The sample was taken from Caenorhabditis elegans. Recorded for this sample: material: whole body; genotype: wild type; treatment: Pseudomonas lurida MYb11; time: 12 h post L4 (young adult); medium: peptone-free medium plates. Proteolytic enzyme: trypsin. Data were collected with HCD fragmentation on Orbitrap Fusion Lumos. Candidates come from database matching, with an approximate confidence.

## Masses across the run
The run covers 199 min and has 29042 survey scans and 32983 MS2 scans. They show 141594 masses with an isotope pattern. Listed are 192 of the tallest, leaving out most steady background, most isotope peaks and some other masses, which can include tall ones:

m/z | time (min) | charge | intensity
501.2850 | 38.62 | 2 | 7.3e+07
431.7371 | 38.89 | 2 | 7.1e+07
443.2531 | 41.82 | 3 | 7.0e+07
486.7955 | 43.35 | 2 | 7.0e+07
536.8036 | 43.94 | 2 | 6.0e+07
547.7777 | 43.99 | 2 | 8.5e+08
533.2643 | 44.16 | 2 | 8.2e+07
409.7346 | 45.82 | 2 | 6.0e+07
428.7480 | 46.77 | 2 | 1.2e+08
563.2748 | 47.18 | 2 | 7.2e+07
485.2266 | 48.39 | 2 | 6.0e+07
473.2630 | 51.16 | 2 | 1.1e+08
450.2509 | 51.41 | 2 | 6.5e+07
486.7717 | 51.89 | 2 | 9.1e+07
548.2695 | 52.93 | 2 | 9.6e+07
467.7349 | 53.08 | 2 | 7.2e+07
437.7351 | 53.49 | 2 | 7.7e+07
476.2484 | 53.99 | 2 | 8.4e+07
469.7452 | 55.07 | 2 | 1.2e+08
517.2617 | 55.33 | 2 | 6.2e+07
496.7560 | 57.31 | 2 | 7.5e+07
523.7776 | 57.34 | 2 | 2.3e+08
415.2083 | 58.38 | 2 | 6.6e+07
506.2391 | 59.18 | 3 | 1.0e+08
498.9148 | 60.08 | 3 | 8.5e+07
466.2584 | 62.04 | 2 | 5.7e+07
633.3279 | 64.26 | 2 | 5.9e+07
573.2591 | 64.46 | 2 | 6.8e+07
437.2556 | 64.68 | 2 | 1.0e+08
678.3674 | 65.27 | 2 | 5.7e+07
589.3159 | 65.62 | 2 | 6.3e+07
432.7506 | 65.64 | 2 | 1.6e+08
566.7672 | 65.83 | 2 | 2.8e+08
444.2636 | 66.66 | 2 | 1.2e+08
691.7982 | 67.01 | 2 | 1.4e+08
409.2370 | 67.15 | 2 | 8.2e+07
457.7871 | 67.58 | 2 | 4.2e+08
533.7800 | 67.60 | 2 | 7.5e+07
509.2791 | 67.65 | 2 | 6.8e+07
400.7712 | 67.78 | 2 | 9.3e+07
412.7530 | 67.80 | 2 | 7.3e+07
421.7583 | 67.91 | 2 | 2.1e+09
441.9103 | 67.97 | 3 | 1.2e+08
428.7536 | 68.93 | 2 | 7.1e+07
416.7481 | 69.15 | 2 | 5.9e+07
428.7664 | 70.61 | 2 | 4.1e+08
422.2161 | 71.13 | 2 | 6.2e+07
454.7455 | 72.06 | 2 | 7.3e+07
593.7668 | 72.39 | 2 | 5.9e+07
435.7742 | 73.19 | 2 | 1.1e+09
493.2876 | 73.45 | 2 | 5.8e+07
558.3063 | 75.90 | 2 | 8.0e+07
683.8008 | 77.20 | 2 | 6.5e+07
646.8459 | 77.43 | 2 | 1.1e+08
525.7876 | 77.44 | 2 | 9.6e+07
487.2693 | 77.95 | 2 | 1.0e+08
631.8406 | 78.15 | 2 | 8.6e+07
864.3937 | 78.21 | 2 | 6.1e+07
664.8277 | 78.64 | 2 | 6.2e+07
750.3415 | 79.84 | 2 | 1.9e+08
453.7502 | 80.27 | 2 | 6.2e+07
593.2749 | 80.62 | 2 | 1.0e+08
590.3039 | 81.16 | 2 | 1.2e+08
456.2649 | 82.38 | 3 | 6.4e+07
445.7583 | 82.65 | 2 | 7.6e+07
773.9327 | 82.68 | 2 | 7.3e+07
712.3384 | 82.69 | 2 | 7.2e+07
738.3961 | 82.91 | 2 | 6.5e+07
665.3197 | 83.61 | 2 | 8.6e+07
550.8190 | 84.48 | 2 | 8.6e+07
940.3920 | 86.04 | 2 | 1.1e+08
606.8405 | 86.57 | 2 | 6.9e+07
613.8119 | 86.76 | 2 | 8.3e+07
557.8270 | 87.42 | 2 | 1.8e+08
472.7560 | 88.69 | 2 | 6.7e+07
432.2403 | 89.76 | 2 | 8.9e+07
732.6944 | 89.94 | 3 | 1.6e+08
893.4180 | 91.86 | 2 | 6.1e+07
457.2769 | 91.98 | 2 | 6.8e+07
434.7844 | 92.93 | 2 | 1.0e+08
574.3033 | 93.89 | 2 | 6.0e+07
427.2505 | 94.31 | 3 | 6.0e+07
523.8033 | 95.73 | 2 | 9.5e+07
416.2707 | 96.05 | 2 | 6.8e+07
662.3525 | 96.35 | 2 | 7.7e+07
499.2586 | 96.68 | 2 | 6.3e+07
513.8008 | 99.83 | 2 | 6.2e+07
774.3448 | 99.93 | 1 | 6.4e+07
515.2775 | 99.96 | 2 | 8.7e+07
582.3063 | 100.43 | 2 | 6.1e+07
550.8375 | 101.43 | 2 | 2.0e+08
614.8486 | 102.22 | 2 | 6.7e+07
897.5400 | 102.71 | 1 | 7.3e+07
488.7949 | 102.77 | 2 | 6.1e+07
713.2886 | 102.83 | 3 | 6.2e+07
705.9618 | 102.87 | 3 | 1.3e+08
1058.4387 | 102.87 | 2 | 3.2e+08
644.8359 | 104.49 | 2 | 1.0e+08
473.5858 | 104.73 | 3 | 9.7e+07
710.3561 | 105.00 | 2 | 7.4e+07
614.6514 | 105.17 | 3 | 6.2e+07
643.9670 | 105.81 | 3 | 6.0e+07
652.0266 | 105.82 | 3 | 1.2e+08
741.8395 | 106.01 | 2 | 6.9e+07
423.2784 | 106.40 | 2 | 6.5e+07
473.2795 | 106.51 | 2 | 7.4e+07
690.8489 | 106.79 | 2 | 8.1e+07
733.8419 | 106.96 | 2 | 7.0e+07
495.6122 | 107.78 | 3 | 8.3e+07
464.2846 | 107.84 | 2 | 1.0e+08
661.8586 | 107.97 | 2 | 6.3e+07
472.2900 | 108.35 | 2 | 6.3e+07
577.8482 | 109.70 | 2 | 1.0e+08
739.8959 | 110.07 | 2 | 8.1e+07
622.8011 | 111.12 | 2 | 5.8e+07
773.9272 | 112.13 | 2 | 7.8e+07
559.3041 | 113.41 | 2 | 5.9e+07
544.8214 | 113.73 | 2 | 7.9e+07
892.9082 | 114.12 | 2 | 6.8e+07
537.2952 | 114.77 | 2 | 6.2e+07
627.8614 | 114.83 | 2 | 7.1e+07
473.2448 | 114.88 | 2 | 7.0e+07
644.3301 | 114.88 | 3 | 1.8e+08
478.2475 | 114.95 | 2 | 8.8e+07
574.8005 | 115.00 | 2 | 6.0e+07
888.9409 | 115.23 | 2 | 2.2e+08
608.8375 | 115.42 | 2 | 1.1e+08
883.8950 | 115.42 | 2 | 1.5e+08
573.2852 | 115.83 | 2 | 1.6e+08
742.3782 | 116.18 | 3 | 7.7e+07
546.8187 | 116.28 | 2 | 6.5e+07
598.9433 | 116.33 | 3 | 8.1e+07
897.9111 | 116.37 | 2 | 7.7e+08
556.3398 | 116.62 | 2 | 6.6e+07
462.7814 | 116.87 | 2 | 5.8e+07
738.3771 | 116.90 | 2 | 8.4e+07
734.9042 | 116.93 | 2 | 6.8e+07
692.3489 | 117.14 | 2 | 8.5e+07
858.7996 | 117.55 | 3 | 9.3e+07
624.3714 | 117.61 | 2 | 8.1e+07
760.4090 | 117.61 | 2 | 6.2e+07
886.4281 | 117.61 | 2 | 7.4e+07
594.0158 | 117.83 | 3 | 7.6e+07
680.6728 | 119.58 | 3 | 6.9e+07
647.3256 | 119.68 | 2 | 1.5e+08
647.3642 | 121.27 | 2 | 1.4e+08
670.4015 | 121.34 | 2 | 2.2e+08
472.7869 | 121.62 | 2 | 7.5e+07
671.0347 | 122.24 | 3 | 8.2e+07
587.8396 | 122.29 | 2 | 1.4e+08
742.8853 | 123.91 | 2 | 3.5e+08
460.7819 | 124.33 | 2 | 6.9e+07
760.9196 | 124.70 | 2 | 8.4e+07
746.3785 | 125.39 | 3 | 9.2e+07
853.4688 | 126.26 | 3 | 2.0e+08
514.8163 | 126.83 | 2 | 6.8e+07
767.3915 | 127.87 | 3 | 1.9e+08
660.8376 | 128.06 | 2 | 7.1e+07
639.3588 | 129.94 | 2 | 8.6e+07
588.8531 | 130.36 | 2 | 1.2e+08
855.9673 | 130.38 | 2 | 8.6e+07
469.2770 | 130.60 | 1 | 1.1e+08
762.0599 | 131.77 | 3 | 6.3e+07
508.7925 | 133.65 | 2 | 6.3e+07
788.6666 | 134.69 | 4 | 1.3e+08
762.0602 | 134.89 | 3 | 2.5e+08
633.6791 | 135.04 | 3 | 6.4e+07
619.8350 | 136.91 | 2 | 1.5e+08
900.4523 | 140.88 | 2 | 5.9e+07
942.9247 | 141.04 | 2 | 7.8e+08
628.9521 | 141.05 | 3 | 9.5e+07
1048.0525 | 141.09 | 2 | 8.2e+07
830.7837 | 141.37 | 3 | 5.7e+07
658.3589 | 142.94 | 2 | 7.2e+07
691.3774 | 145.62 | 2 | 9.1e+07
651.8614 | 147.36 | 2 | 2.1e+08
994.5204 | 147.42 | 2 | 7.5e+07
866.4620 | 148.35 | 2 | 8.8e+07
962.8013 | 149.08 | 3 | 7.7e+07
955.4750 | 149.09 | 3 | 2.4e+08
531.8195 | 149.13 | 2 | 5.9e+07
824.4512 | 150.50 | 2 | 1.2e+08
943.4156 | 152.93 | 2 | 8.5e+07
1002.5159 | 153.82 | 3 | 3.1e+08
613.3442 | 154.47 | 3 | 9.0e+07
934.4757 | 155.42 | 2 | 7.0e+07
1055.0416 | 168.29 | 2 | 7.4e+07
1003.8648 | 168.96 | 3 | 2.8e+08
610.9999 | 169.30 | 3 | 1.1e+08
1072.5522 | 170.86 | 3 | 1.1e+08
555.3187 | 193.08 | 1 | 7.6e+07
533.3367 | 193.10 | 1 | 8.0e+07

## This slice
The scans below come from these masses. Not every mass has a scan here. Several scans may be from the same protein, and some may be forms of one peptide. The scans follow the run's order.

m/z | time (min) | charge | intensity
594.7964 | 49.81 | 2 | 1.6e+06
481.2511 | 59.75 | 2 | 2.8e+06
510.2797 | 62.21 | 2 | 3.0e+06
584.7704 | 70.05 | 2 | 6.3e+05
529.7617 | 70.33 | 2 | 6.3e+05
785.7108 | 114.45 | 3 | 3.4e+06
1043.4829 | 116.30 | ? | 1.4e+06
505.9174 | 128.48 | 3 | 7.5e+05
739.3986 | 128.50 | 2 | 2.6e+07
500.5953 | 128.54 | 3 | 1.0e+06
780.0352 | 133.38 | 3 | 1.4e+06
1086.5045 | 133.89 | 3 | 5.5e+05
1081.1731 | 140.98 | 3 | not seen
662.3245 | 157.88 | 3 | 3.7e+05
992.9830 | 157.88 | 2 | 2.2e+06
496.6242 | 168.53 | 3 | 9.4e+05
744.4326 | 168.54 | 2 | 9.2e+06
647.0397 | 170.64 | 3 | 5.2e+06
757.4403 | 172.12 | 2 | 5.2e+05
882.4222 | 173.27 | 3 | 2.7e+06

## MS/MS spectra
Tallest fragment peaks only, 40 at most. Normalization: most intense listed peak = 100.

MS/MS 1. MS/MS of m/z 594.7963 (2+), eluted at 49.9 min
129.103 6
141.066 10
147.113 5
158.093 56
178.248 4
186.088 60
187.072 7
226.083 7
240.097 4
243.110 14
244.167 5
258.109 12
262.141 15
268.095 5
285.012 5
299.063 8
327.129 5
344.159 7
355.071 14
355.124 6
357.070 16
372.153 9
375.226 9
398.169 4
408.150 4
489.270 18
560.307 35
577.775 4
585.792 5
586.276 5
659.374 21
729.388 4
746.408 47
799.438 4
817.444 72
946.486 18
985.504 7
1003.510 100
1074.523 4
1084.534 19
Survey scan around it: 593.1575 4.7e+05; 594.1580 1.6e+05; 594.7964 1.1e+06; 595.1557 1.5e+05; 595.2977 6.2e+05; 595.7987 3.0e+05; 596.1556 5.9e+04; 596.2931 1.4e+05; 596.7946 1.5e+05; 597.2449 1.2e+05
Fragment ions: [(129.103, "y1-H2O"), (147.113, "y1"), (158.093, "a2"), (186.088, "b2"), (187.072, "int(GE)"), (226.083, "b3-NH3"), (240.097, "int(AGE-H2O)"), (243.110, "b3"), (258.109, "int(AGE)"), (262.141, "y2"), (344.159, "a4"), (355.124, "b4-NH3"), (372.153, "b4"), (375.226, "y3"), (489.270, "y4"), (560.307, "y5"), (585.792, "precursor-H2O++"), (659.374, "y6"), (746.408, "y7"), (799.438, "y8-H2O"), (817.444, "y8"), (946.486, "y9"), (985.504, "y10-H2O"), (1003.510, "y10")]
Candidates:
- NAGEASVANIDK - 0.99

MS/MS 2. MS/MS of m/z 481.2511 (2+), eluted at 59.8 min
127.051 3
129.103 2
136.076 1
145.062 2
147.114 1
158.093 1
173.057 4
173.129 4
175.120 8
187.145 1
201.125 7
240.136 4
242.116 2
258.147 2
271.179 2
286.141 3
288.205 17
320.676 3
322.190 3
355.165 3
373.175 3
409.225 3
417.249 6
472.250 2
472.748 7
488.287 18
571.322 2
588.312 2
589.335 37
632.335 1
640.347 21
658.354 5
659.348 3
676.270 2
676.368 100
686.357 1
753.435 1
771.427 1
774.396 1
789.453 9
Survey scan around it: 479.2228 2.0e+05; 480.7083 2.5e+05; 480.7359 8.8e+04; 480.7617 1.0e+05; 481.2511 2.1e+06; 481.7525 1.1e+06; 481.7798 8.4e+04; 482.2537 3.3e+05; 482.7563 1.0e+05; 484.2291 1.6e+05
Fragment ions: [(145.062, "a2"), (158.093, "y1-NH3"), (173.057, "b2"), (173.129, "int(IS-CO)"), (175.120, "y1"), (201.125, "int(IS)"), (258.147, "a3"), (271.179, "y2-NH3"), (286.141, "b3"), (288.205, "y2"), (355.165, "b4-H2O"), (373.175, "b4"), (417.249, "y3"), (472.250, "precursor-H2O++"), (488.287, "y4"), (571.322, "y5-H2O"), (589.335, "y5"), (658.354, "y6-H2O"), (676.368, "y6"), (789.453, "y7")]
Candidates:
- GDISTAELR - 0.99

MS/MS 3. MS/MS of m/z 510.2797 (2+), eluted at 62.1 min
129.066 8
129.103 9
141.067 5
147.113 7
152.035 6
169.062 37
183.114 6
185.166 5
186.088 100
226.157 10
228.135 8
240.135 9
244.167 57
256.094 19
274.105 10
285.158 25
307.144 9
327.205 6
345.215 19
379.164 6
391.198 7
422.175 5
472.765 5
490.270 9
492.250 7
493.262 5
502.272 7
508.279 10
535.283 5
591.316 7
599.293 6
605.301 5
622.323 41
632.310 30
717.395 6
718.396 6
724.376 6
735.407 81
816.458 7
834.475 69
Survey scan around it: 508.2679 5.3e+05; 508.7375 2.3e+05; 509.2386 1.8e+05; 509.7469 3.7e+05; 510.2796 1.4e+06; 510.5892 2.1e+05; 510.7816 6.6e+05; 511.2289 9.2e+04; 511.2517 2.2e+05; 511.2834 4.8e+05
Fragment ions: [(129.103, "y1-H2O"), (147.113, "y1"), (169.062, "b2-NH3"), (186.088, "b2"), (226.157, "y2-H2O"), (228.135, "int(QV)"), (244.167, "y2"), (285.158, "b3"), (327.205, "y3-H2O"), (345.215, "y3"), (379.164, "int(NYT)"), (391.198, "int(LNY)"), (472.765, "y8-H2O++"), (490.270, "y4-H2O"), (492.250, "int(LNYT)"), (508.279, "y4"), (605.301, "y5-NH3"), (622.323, "y5"), (717.395, "y6-H2O"), (735.407, "y6"), (816.458, "y7-H2O"), (834.475, "y7")]
Candidates:
- GQVLNYTPK - 0.99

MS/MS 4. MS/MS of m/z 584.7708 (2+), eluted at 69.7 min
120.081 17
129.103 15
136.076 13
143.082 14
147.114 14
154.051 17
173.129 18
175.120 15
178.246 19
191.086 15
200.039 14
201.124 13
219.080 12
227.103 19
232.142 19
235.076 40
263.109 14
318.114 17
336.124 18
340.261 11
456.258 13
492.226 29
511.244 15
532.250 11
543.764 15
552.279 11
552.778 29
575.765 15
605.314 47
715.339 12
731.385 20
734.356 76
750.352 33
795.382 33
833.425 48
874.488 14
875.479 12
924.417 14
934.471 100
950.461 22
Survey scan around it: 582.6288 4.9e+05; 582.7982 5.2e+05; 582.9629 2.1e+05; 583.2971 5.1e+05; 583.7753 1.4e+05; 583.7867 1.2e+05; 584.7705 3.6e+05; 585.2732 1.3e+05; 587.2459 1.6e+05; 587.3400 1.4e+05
Fragment ions: [(173.129, "int(TV-CO)"), (175.120, "y1"), (201.124, "int(TV)"), (232.142, "y2"), (235.076, "b2"), (318.114, "b3-H2O"), (336.124, "b3"), (492.226, "y4"), (532.250, "y9-H2O++"), (552.778, "precursor-CH4SO++"), (575.765, "precursor-H2O++"), (605.314, "y5"), (734.356, "y6"), (833.425, "y7"), (934.471, "y8")]
Candidates:
- SM[Oxidation]TVEIMEGR - 0.99

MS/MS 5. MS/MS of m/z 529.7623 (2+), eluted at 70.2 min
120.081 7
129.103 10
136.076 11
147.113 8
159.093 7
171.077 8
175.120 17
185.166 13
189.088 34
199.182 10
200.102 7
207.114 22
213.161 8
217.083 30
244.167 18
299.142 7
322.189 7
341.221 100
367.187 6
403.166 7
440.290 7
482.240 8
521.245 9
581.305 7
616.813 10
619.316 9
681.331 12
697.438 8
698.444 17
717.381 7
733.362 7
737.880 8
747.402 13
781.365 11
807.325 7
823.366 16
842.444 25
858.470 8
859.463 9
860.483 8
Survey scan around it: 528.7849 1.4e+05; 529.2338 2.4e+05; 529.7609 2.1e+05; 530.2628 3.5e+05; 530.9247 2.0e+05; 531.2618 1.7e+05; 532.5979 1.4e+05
Fragment ions: [(129.103, "y1-H2O"), (147.113, "y1"), (159.093, "imm W"), (189.088, "a2"), (217.083, "b2"), (244.167, "y2"), (341.221, "y3"), (403.166, "int(TDW)"), (440.290, "y4"), (842.444, "y7")]
Candidates:
- SETDWVPPK - 0.98

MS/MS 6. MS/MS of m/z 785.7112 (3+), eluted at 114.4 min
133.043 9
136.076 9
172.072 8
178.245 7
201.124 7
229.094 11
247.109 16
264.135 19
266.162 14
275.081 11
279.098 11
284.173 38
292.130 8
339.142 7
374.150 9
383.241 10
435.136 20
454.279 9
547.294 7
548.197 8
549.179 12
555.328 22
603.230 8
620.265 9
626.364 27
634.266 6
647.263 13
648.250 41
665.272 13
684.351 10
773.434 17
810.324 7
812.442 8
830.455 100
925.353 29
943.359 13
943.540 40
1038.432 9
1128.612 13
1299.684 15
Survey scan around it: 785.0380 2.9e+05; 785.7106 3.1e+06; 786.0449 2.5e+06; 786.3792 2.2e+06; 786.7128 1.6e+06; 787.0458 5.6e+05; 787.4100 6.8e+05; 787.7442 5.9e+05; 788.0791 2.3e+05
Fragment ions: [(133.043, "imm C(cam)"), (136.076, "imm Y"), (172.072, "int(GN)"), (229.094, "int(GNG)"), (264.135, "a2"), (266.162, "y2-H2O"), (275.081, "int(C[Carbamidomethyl]N)"), (279.098, "int(YD)"), (284.173, "y2"), (292.130, "b2"), (374.150, "int(C[Carbamidomethyl]NV)"), (383.241, "y3"), (435.136, "b3-NH3"), (454.279, "y4"), (548.197, "b4-H2O"), (549.179, "b4-NH3"), (555.328, "y5"), (626.364, "y6"), (647.263, "b5-H2O"), (648.250, "b5-NH3"), (665.272, "b5"), (773.434, "y7"), (810.324, "b6-H2O"), (812.442, "y8-H2O"), (830.455, "y8"), (925.353, "b7-H2O"), (943.359, "b7"), (943.540, "y9"), (1038.432, "b8-H2O"), (1128.612, "y11"), (1299.684, "y13")]
Candidates:
- QYC[Carbamidomethyl]NVYDIGNGQIGFATAVHK - 0.99

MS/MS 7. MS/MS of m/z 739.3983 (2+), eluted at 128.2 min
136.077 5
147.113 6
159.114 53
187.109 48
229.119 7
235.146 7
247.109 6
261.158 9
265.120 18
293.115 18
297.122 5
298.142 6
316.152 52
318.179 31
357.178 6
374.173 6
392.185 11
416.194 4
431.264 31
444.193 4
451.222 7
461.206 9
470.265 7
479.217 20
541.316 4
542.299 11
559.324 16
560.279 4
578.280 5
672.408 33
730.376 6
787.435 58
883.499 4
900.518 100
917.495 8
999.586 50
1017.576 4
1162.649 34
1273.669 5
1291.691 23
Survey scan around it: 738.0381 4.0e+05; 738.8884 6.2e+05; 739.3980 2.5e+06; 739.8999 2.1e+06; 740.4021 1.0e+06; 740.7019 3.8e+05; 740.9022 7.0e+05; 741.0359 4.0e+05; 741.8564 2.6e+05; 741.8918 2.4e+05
Fragment ions: [(136.077, "imm Y"), (147.113, "y1"), (159.114, "a2"), (187.109, "b2"), (229.119, "int(VE)"), (261.158, "y3"), (265.120, "int(EY-CO)"), (293.115, "int(EY)"), (298.142, "b3-H2O"), (316.152, "b3"), (318.179, "y4"), (357.178, "int(DLQ)"), (374.173, "int(VEY-H2O)"), (392.185, "int(VEY)"), (431.264, "y5"), (451.222, "a4"), (461.206, "b4-H2O"), (470.265, "int(LDLQ)"), (479.217, "b4"), (542.299, "y6-NH3"), (559.324, "y6"), (560.279, "b5-H2O"), (578.280, "b5"), (672.408, "y7"), (787.435, "y8"), (883.499, "y9-NH3"), (900.518, "y9"), (999.586, "y10"), (1162.649, "y11"), (1291.691, "y12")]
Candidates:
- SVEYVLDLQLGGGK - 0.99

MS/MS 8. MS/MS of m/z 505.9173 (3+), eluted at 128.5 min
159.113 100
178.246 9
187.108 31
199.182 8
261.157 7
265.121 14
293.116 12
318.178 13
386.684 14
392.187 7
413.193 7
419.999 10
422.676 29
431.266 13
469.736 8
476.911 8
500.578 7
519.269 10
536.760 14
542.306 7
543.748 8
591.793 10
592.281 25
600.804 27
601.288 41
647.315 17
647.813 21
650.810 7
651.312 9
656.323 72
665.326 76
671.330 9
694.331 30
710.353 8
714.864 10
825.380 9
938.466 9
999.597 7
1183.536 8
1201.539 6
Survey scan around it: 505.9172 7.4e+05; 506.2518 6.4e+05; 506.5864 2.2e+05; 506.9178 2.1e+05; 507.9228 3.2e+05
Compared with scan 7, this peptide measures about 37.95 Da heavier. Recurring here: that scan's b2, y3, y4 and y5. Moved by the same mass: scan 7's y8 to 825.380, y9 to 938.466.
Fragment ions: [(159.113, "a2"), (187.108, "b2"), (261.157, "y3"), (265.121, "int(EY-CO)"), (293.116, "int(EY)"), (318.178, "y4"), (413.193, "y8++"), (431.266, "y5"), (469.736, "y9++"), (476.911, "y13+++"), (519.269, "y10++"), (591.793, "y11-H2O++"), (600.804, "y11++"), (656.323, "y12-H2O++"), (665.326, "y12++"), (714.864, "y13++"), (825.380, "y8"), (938.466, "y9")]
Candidates:
- SVEYVLDLQLGGGK and a calcium ion in place of two protons (+37.947 Da), position not fixed by the fragments - 0.90

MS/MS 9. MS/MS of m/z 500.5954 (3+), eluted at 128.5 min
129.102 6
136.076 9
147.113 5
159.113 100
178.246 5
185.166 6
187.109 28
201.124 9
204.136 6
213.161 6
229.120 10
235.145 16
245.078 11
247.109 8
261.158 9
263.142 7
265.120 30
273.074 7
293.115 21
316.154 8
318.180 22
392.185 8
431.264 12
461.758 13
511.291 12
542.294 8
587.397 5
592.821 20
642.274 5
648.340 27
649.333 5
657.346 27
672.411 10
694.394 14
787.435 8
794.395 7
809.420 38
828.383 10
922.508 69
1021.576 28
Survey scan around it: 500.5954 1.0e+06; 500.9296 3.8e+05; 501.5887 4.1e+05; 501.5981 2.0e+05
Compared with scan 7, this peptide measures about 21.98 Da heavier. The peaks in common include scan 7's b2, b3, y1, y3, y4, y5 and y7. Moved by the same mass: scan 7's y8 to 809.420, y9 to 922.508, y10 to 1021.576.
Fragment ions: [(129.102, "y1-H2O"), (136.076, "imm Y"), (147.113, "y1"), (159.113, "a2"), (185.166, "int(VL-CO)"), (187.109, "b2"), (201.124, "int(VE-CO)"), (204.136, "y2"), (213.161, "int(VL)"), (229.120, "int(VE)"), (235.145, "int(YV-CO)"), (261.158, "y3"), (263.142, "int(YV)"), (265.120, "int(EY-CO)"), (293.115, "int(EY)"), (316.154, "b3"), (318.180, "y4"), (392.185, "int(VEY)"), (431.264, "y5"), (461.758, "y9++"), (511.291, "y10++"), (542.294, "y6-NH3"), (592.821, "y11++"), (648.340, "y12-H2O++"), (657.346, "y12++"), (672.411, "y7"), (809.420, "y8"), (828.383, "b7"), (922.508, "y9"), (1021.576, "y10")]
Candidates:
- SVEYVLDLQLGGGK with a sodium ion in place of a proton (+21.982 Da) (unlocalised) - 0.90

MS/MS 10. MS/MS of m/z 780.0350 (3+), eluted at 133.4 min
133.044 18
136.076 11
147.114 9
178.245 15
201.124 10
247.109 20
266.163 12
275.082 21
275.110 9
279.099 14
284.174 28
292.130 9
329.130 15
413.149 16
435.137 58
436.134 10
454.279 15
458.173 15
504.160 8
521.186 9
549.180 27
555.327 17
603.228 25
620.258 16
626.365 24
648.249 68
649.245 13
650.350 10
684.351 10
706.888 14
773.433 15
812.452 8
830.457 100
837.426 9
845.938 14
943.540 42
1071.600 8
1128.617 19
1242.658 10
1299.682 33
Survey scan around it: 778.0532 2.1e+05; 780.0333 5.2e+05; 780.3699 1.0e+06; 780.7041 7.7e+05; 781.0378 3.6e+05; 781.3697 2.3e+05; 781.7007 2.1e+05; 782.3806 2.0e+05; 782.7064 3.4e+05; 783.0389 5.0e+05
Against scan 6, the neutral mass is about 17.03 Da lighter. Recurring here: that scan's y4, y5, y6, y7, y8, y9, y11 and y13. Moved by the same mass: that scan's b5 to 648.249.
Fragment ions: [(133.044, "imm C(cam)"), (136.076, "imm Y"), (147.114, "y1"), (247.109, "a2"), (266.163, "y2-H2O"), (275.082, "int(C[Carbamidomethyl]N)"), (279.099, "int(YD)"), (284.174, "y2"), (435.137, "b3"), (454.279, "y4"), (521.186, "a4"), (549.180, "b4"), (555.327, "y5"), (626.365, "y6"), (648.249, "b5"), (650.350, "y13++"), (706.888, "y14++"), (773.433, "y7"), (812.452, "y8-H2O"), (830.457, "y8"), (837.426, "y16-NH3++"), (845.938, "y16++"), (943.540, "y9"), (1071.600, "y10"), (1128.617, "y11"), (1242.658, "y12"), (1299.682, "y13")]
Candidates:
- [Gln->pyro-Glu]-QYC[Carbamidomethyl]NVYDIGNGQIGFATAVHK - 0.99

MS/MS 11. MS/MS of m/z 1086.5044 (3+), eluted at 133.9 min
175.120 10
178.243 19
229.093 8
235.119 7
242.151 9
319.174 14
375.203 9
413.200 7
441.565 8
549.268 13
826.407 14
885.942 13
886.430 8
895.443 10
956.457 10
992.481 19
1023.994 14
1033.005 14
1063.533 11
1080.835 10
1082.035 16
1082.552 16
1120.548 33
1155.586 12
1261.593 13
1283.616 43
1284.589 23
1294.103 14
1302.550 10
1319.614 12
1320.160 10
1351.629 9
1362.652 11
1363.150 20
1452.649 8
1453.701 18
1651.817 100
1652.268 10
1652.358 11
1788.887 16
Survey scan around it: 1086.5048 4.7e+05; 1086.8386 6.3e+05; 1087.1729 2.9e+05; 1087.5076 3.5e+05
Fragment ions: [(175.120, "y1"), (229.093, "int(NN)"), (235.119, "int(HP)"), (242.151, "b3"), (319.174, "y3"), (375.203, "int(FVQ)"), (549.268, "y5"), (826.407, "y16++"), (885.942, "y17-H2O++"), (886.430, "y17-NH3++"), (992.481, "y9"), (1023.994, "y19-NH3++"), (1063.533, "y10"), (1080.835, "precursor-NH3+++"), (1082.035, "y20++"), (1120.548, "y11"), (1155.586, "y21++"), (1283.616, "y12"), (1284.589, "y23-H2O++"), (1453.701, "y14"), (1651.817, "y16"), (1788.887, "y17")]
Candidates:
- AGINNSDM[Oxidation]EFVQFHPTGIYGAGC[Carbamidomethyl]LITEGSR - 0.90

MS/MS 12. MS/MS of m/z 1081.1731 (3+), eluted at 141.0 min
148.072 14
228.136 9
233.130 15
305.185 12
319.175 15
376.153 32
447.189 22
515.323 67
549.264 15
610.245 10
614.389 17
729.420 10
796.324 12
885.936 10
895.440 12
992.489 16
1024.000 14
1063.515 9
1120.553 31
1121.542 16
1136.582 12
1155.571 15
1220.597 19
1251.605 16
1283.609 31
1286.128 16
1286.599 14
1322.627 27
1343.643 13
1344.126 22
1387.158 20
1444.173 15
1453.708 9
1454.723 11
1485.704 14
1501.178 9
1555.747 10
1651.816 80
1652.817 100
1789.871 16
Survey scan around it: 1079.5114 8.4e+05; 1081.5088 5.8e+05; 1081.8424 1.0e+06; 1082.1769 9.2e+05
Compared with scan 11, this peptide measures about 15.99 Da lighter. The peaks in common include that scan's y5, y9, y10, y11, y12, y14, y16 and y21++.
Fragment ions: [(319.175, "y3"), (549.264, "y5"), (885.936, "y17-H2O++"), (992.489, "y9"), (1024.000, "y19-NH3++"), (1063.515, "y10"), (1120.553, "y11"), (1155.571, "y21++"), (1283.609, "y12"), (1453.708, "y14"), (1454.723, "y14 isotope"), (1651.816, "y16"), (1652.817, "y16 isotope")]
Candidates:
- AGINNSDMEFVQFHPTGIYGAGC[Carbamidomethyl]LITEGSR - 0.90

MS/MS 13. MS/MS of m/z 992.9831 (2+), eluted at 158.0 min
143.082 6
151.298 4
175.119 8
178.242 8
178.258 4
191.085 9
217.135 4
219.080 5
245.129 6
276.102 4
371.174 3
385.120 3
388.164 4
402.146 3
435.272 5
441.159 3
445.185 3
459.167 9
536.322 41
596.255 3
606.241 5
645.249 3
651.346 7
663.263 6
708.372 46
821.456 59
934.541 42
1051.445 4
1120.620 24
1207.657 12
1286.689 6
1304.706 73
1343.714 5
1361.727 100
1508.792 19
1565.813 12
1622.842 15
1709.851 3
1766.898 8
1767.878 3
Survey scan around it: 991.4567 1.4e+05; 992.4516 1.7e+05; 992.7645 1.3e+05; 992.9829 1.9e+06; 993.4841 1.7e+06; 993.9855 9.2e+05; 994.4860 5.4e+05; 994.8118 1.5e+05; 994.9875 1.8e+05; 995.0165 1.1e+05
Fragment ions: [(175.119, "y1"), (191.085, "a2"), (219.080, "b2"), (276.102, "b3"), (371.174, "int(PSW)"), (402.146, "b5-H2O"), (435.272, "y3"), (459.167, "b6-H2O"), (536.322, "y4"), (606.241, "b7-H2O"), (651.346, "y5"), (663.263, "b8-H2O"), (708.372, "y6"), (821.456, "y7"), (934.541, "y8"), (1051.445, "b11"), (1120.620, "y9"), (1207.657, "y10"), (1286.689, "y11-H2O"), (1304.706, "y11"), (1343.714, "y12-H2O"), (1361.727, "y12"), (1508.792, "y13"), (1565.813, "y14"), (1622.842, "y15"), (1709.851, "y16"), (1766.898, "y17")]
Candidates:
- SMGSGGFGPSWILGDTFIR - 0.99

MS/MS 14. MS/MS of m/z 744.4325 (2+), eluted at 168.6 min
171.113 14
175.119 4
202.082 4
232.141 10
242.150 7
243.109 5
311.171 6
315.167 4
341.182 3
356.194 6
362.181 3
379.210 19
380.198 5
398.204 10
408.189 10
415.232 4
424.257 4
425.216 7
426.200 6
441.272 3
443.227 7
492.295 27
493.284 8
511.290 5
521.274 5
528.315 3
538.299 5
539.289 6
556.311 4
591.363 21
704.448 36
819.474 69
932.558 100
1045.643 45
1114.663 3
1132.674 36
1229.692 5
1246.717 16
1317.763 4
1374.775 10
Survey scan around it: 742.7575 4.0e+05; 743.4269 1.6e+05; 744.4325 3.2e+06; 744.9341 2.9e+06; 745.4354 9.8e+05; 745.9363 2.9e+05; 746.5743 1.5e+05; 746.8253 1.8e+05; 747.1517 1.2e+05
Fragment ions: [(171.113, "b2"), (175.119, "y1"), (202.082, "int(NS)"), (232.141, "y2"), (242.150, "b3"), (243.109, "int(GAN)"), (315.167, "int(NSL)"), (356.194, "b4"), (362.181, "y3-NH3"), (379.210, "y3"), (415.232, "a5"), (425.216, "b5-H2O"), (426.200, "b5-NH3"), (441.272, "int(LDLV)"), (443.227, "b5"), (492.295, "y4"), (528.315, "a6"), (538.299, "b6-H2O"), (539.289, "b6-NH3"), (556.311, "b6"), (591.363, "y5"), (704.448, "y6"), (819.474, "y7"), (932.558, "y8"), (1045.643, "y9"), (1114.663, "y10-H2O"), (1132.674, "y10"), (1229.692, "y11-NH3"), (1246.717, "y11"), (1317.763, "y12"), (1374.775, "y13")]
Candidates:
- LGANSLLDLVIFGR - 0.99

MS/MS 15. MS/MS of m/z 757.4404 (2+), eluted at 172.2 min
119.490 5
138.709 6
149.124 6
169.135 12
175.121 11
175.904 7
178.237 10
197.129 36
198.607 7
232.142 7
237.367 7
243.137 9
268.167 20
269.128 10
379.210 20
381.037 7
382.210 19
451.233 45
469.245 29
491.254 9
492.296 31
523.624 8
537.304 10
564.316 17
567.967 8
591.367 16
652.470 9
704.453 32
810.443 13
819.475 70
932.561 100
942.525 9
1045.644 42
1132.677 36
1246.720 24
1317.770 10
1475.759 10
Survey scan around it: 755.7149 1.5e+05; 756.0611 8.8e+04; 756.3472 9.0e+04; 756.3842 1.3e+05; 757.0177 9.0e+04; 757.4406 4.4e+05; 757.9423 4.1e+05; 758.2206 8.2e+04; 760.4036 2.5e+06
Against scan 14, the neutral mass is about 26.02 Da heavier. Recurring here: that scan's y5, y6, y7, y8, y9, y10, y11 and y12. Moved by the same mass: that scan's b2 to 197.129, b3 to 268.167, b4 to 382.210, b5 to 469.245.
Fragment ions: [(169.135, "a2"), (175.121, "y1"), (197.129, "b2"), (232.142, "y2"), (268.167, "b3"), (379.210, "y3"), (382.210, "b4"), (451.233, "b5-H2O"), (469.245, "b5"), (492.296, "y4"), (564.316, "b6-H2O"), (591.367, "y5"), (704.453, "y6"), (810.443, "b8"), (819.475, "y7"), (932.561, "y8"), (1045.644, "y9"), (1132.677, "y10"), (1246.720, "y11"), (1317.770, "y12")]
Candidates:
- [Delta:H(2)C(2)]-LGANSLLDLVIFGR - 0.90

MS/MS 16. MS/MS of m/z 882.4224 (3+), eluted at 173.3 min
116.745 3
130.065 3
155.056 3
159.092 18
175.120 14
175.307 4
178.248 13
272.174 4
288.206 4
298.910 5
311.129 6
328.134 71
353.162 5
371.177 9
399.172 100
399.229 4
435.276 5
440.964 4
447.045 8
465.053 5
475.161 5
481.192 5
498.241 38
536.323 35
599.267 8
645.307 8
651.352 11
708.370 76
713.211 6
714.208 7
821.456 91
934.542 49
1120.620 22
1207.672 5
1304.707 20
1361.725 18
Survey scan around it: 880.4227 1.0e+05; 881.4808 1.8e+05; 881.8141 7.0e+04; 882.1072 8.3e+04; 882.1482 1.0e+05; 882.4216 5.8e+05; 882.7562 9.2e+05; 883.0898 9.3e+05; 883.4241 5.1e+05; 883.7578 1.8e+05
Compared with scan 13, this peptide measures about 660.29 Da heavier. The peaks in common include that scan's y4, y5, y6, y7, y8, y9, y11 and y12.
Fragment ions: [(159.092, "imm W"), (175.120, "y1"), (288.206, "y2"), (328.134, "b3"), (371.177, "a4"), (399.172, "b4"), (399.229, "int(ILGD)"), (435.276, "y3"), (498.241, "b5"), (536.323, "y4"), (645.307, "b6"), (651.352, "y5"), (708.370, "y6"), (821.456, "y7"), (934.542, "y8"), (1120.620, "y9"), (1304.707, "y11"), (1361.725, "y12")]
Candidates:
- C[Pyro-carbamidomethyl]ALAVFSM[Oxidation]GSGGFGPSWILGDTFIR - 0.70

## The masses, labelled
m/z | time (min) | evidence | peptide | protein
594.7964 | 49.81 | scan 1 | NAGEASVANIDK | sdha-1
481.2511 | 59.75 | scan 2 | GDISTAELR | sdha-1
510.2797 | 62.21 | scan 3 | GQVLNYTPK | sdha-1
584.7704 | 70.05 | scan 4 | SM[Oxidation]TVEIMEGR | sdha-1
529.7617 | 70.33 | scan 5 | SETDWVPPK | sdha-1
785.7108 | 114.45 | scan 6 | QYC[Carbamidomethyl]NVYDIGNGQIGFATAVHK | asp-1
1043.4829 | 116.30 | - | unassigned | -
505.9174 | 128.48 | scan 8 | SVEYVLDLQLGGGK, carrying a calcium ion in place of two protons (+37.947 Da) at an undetermined site | asp-1
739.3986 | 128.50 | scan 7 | SVEYVLDLQLGGGK | asp-1
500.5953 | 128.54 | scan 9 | SVEYVLDLQLGGGK with a sodium ion in place of a proton (+21.982 Da) (unlocalised) | asp-1
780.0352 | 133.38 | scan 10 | [Gln->pyro-Glu]-QYC[Carbamidomethyl]NVYDIGNGQIGFATAVHK | asp-1
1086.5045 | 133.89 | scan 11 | AGINNSDM[Oxidation]EFVQFHPTGIYGAGC[Carbamidomethyl]LITEGSR | sdha-1
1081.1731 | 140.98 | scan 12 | AGINNSDMEFVQFHPTGIYGAGC[Carbamidomethyl]LITEGSR | sdha-1
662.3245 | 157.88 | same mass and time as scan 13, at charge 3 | SMGSGGFGPSWILGDTFIR | asp-1
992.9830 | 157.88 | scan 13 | SMGSGGFGPSWILGDTFIR | asp-1
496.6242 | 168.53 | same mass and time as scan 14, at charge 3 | LGANSLLDLVIFGR | sdha-1
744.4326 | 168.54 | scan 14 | LGANSLLDLVIFGR | sdha-1
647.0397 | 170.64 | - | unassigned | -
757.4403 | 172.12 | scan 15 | [Delta:H(2)C(2)]-LGANSLLDLVIFGR | sdha-1
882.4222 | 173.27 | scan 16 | C[Pyro-carbamidomethyl]ALAVFSM[Oxidation]GSGGFGPSWILGDTFIR (uncertain) | asp-1, if the peptide is right

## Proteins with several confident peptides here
- Scans 1, 2, 3, 4, 5, 11, 12, 14 and 15: 7 peptides of Succinate dehydrogenase [ubiquinone] flavoprotein subunit, mitochondrial (sdha-1, Q09508). These scans cover residues 264-293, 327-336, 400-408, 434-447, 469-480, 486-494 and 634-642 of its 646 residues.
- Scans 6, 7, 8, 9, 10 and 13: 3 peptides of Aspartic protease 1 (asp-1, G5EEI4). These scans cover residues 335-348 and 355-394 of its 396 residues. Scan 16 may belong here too.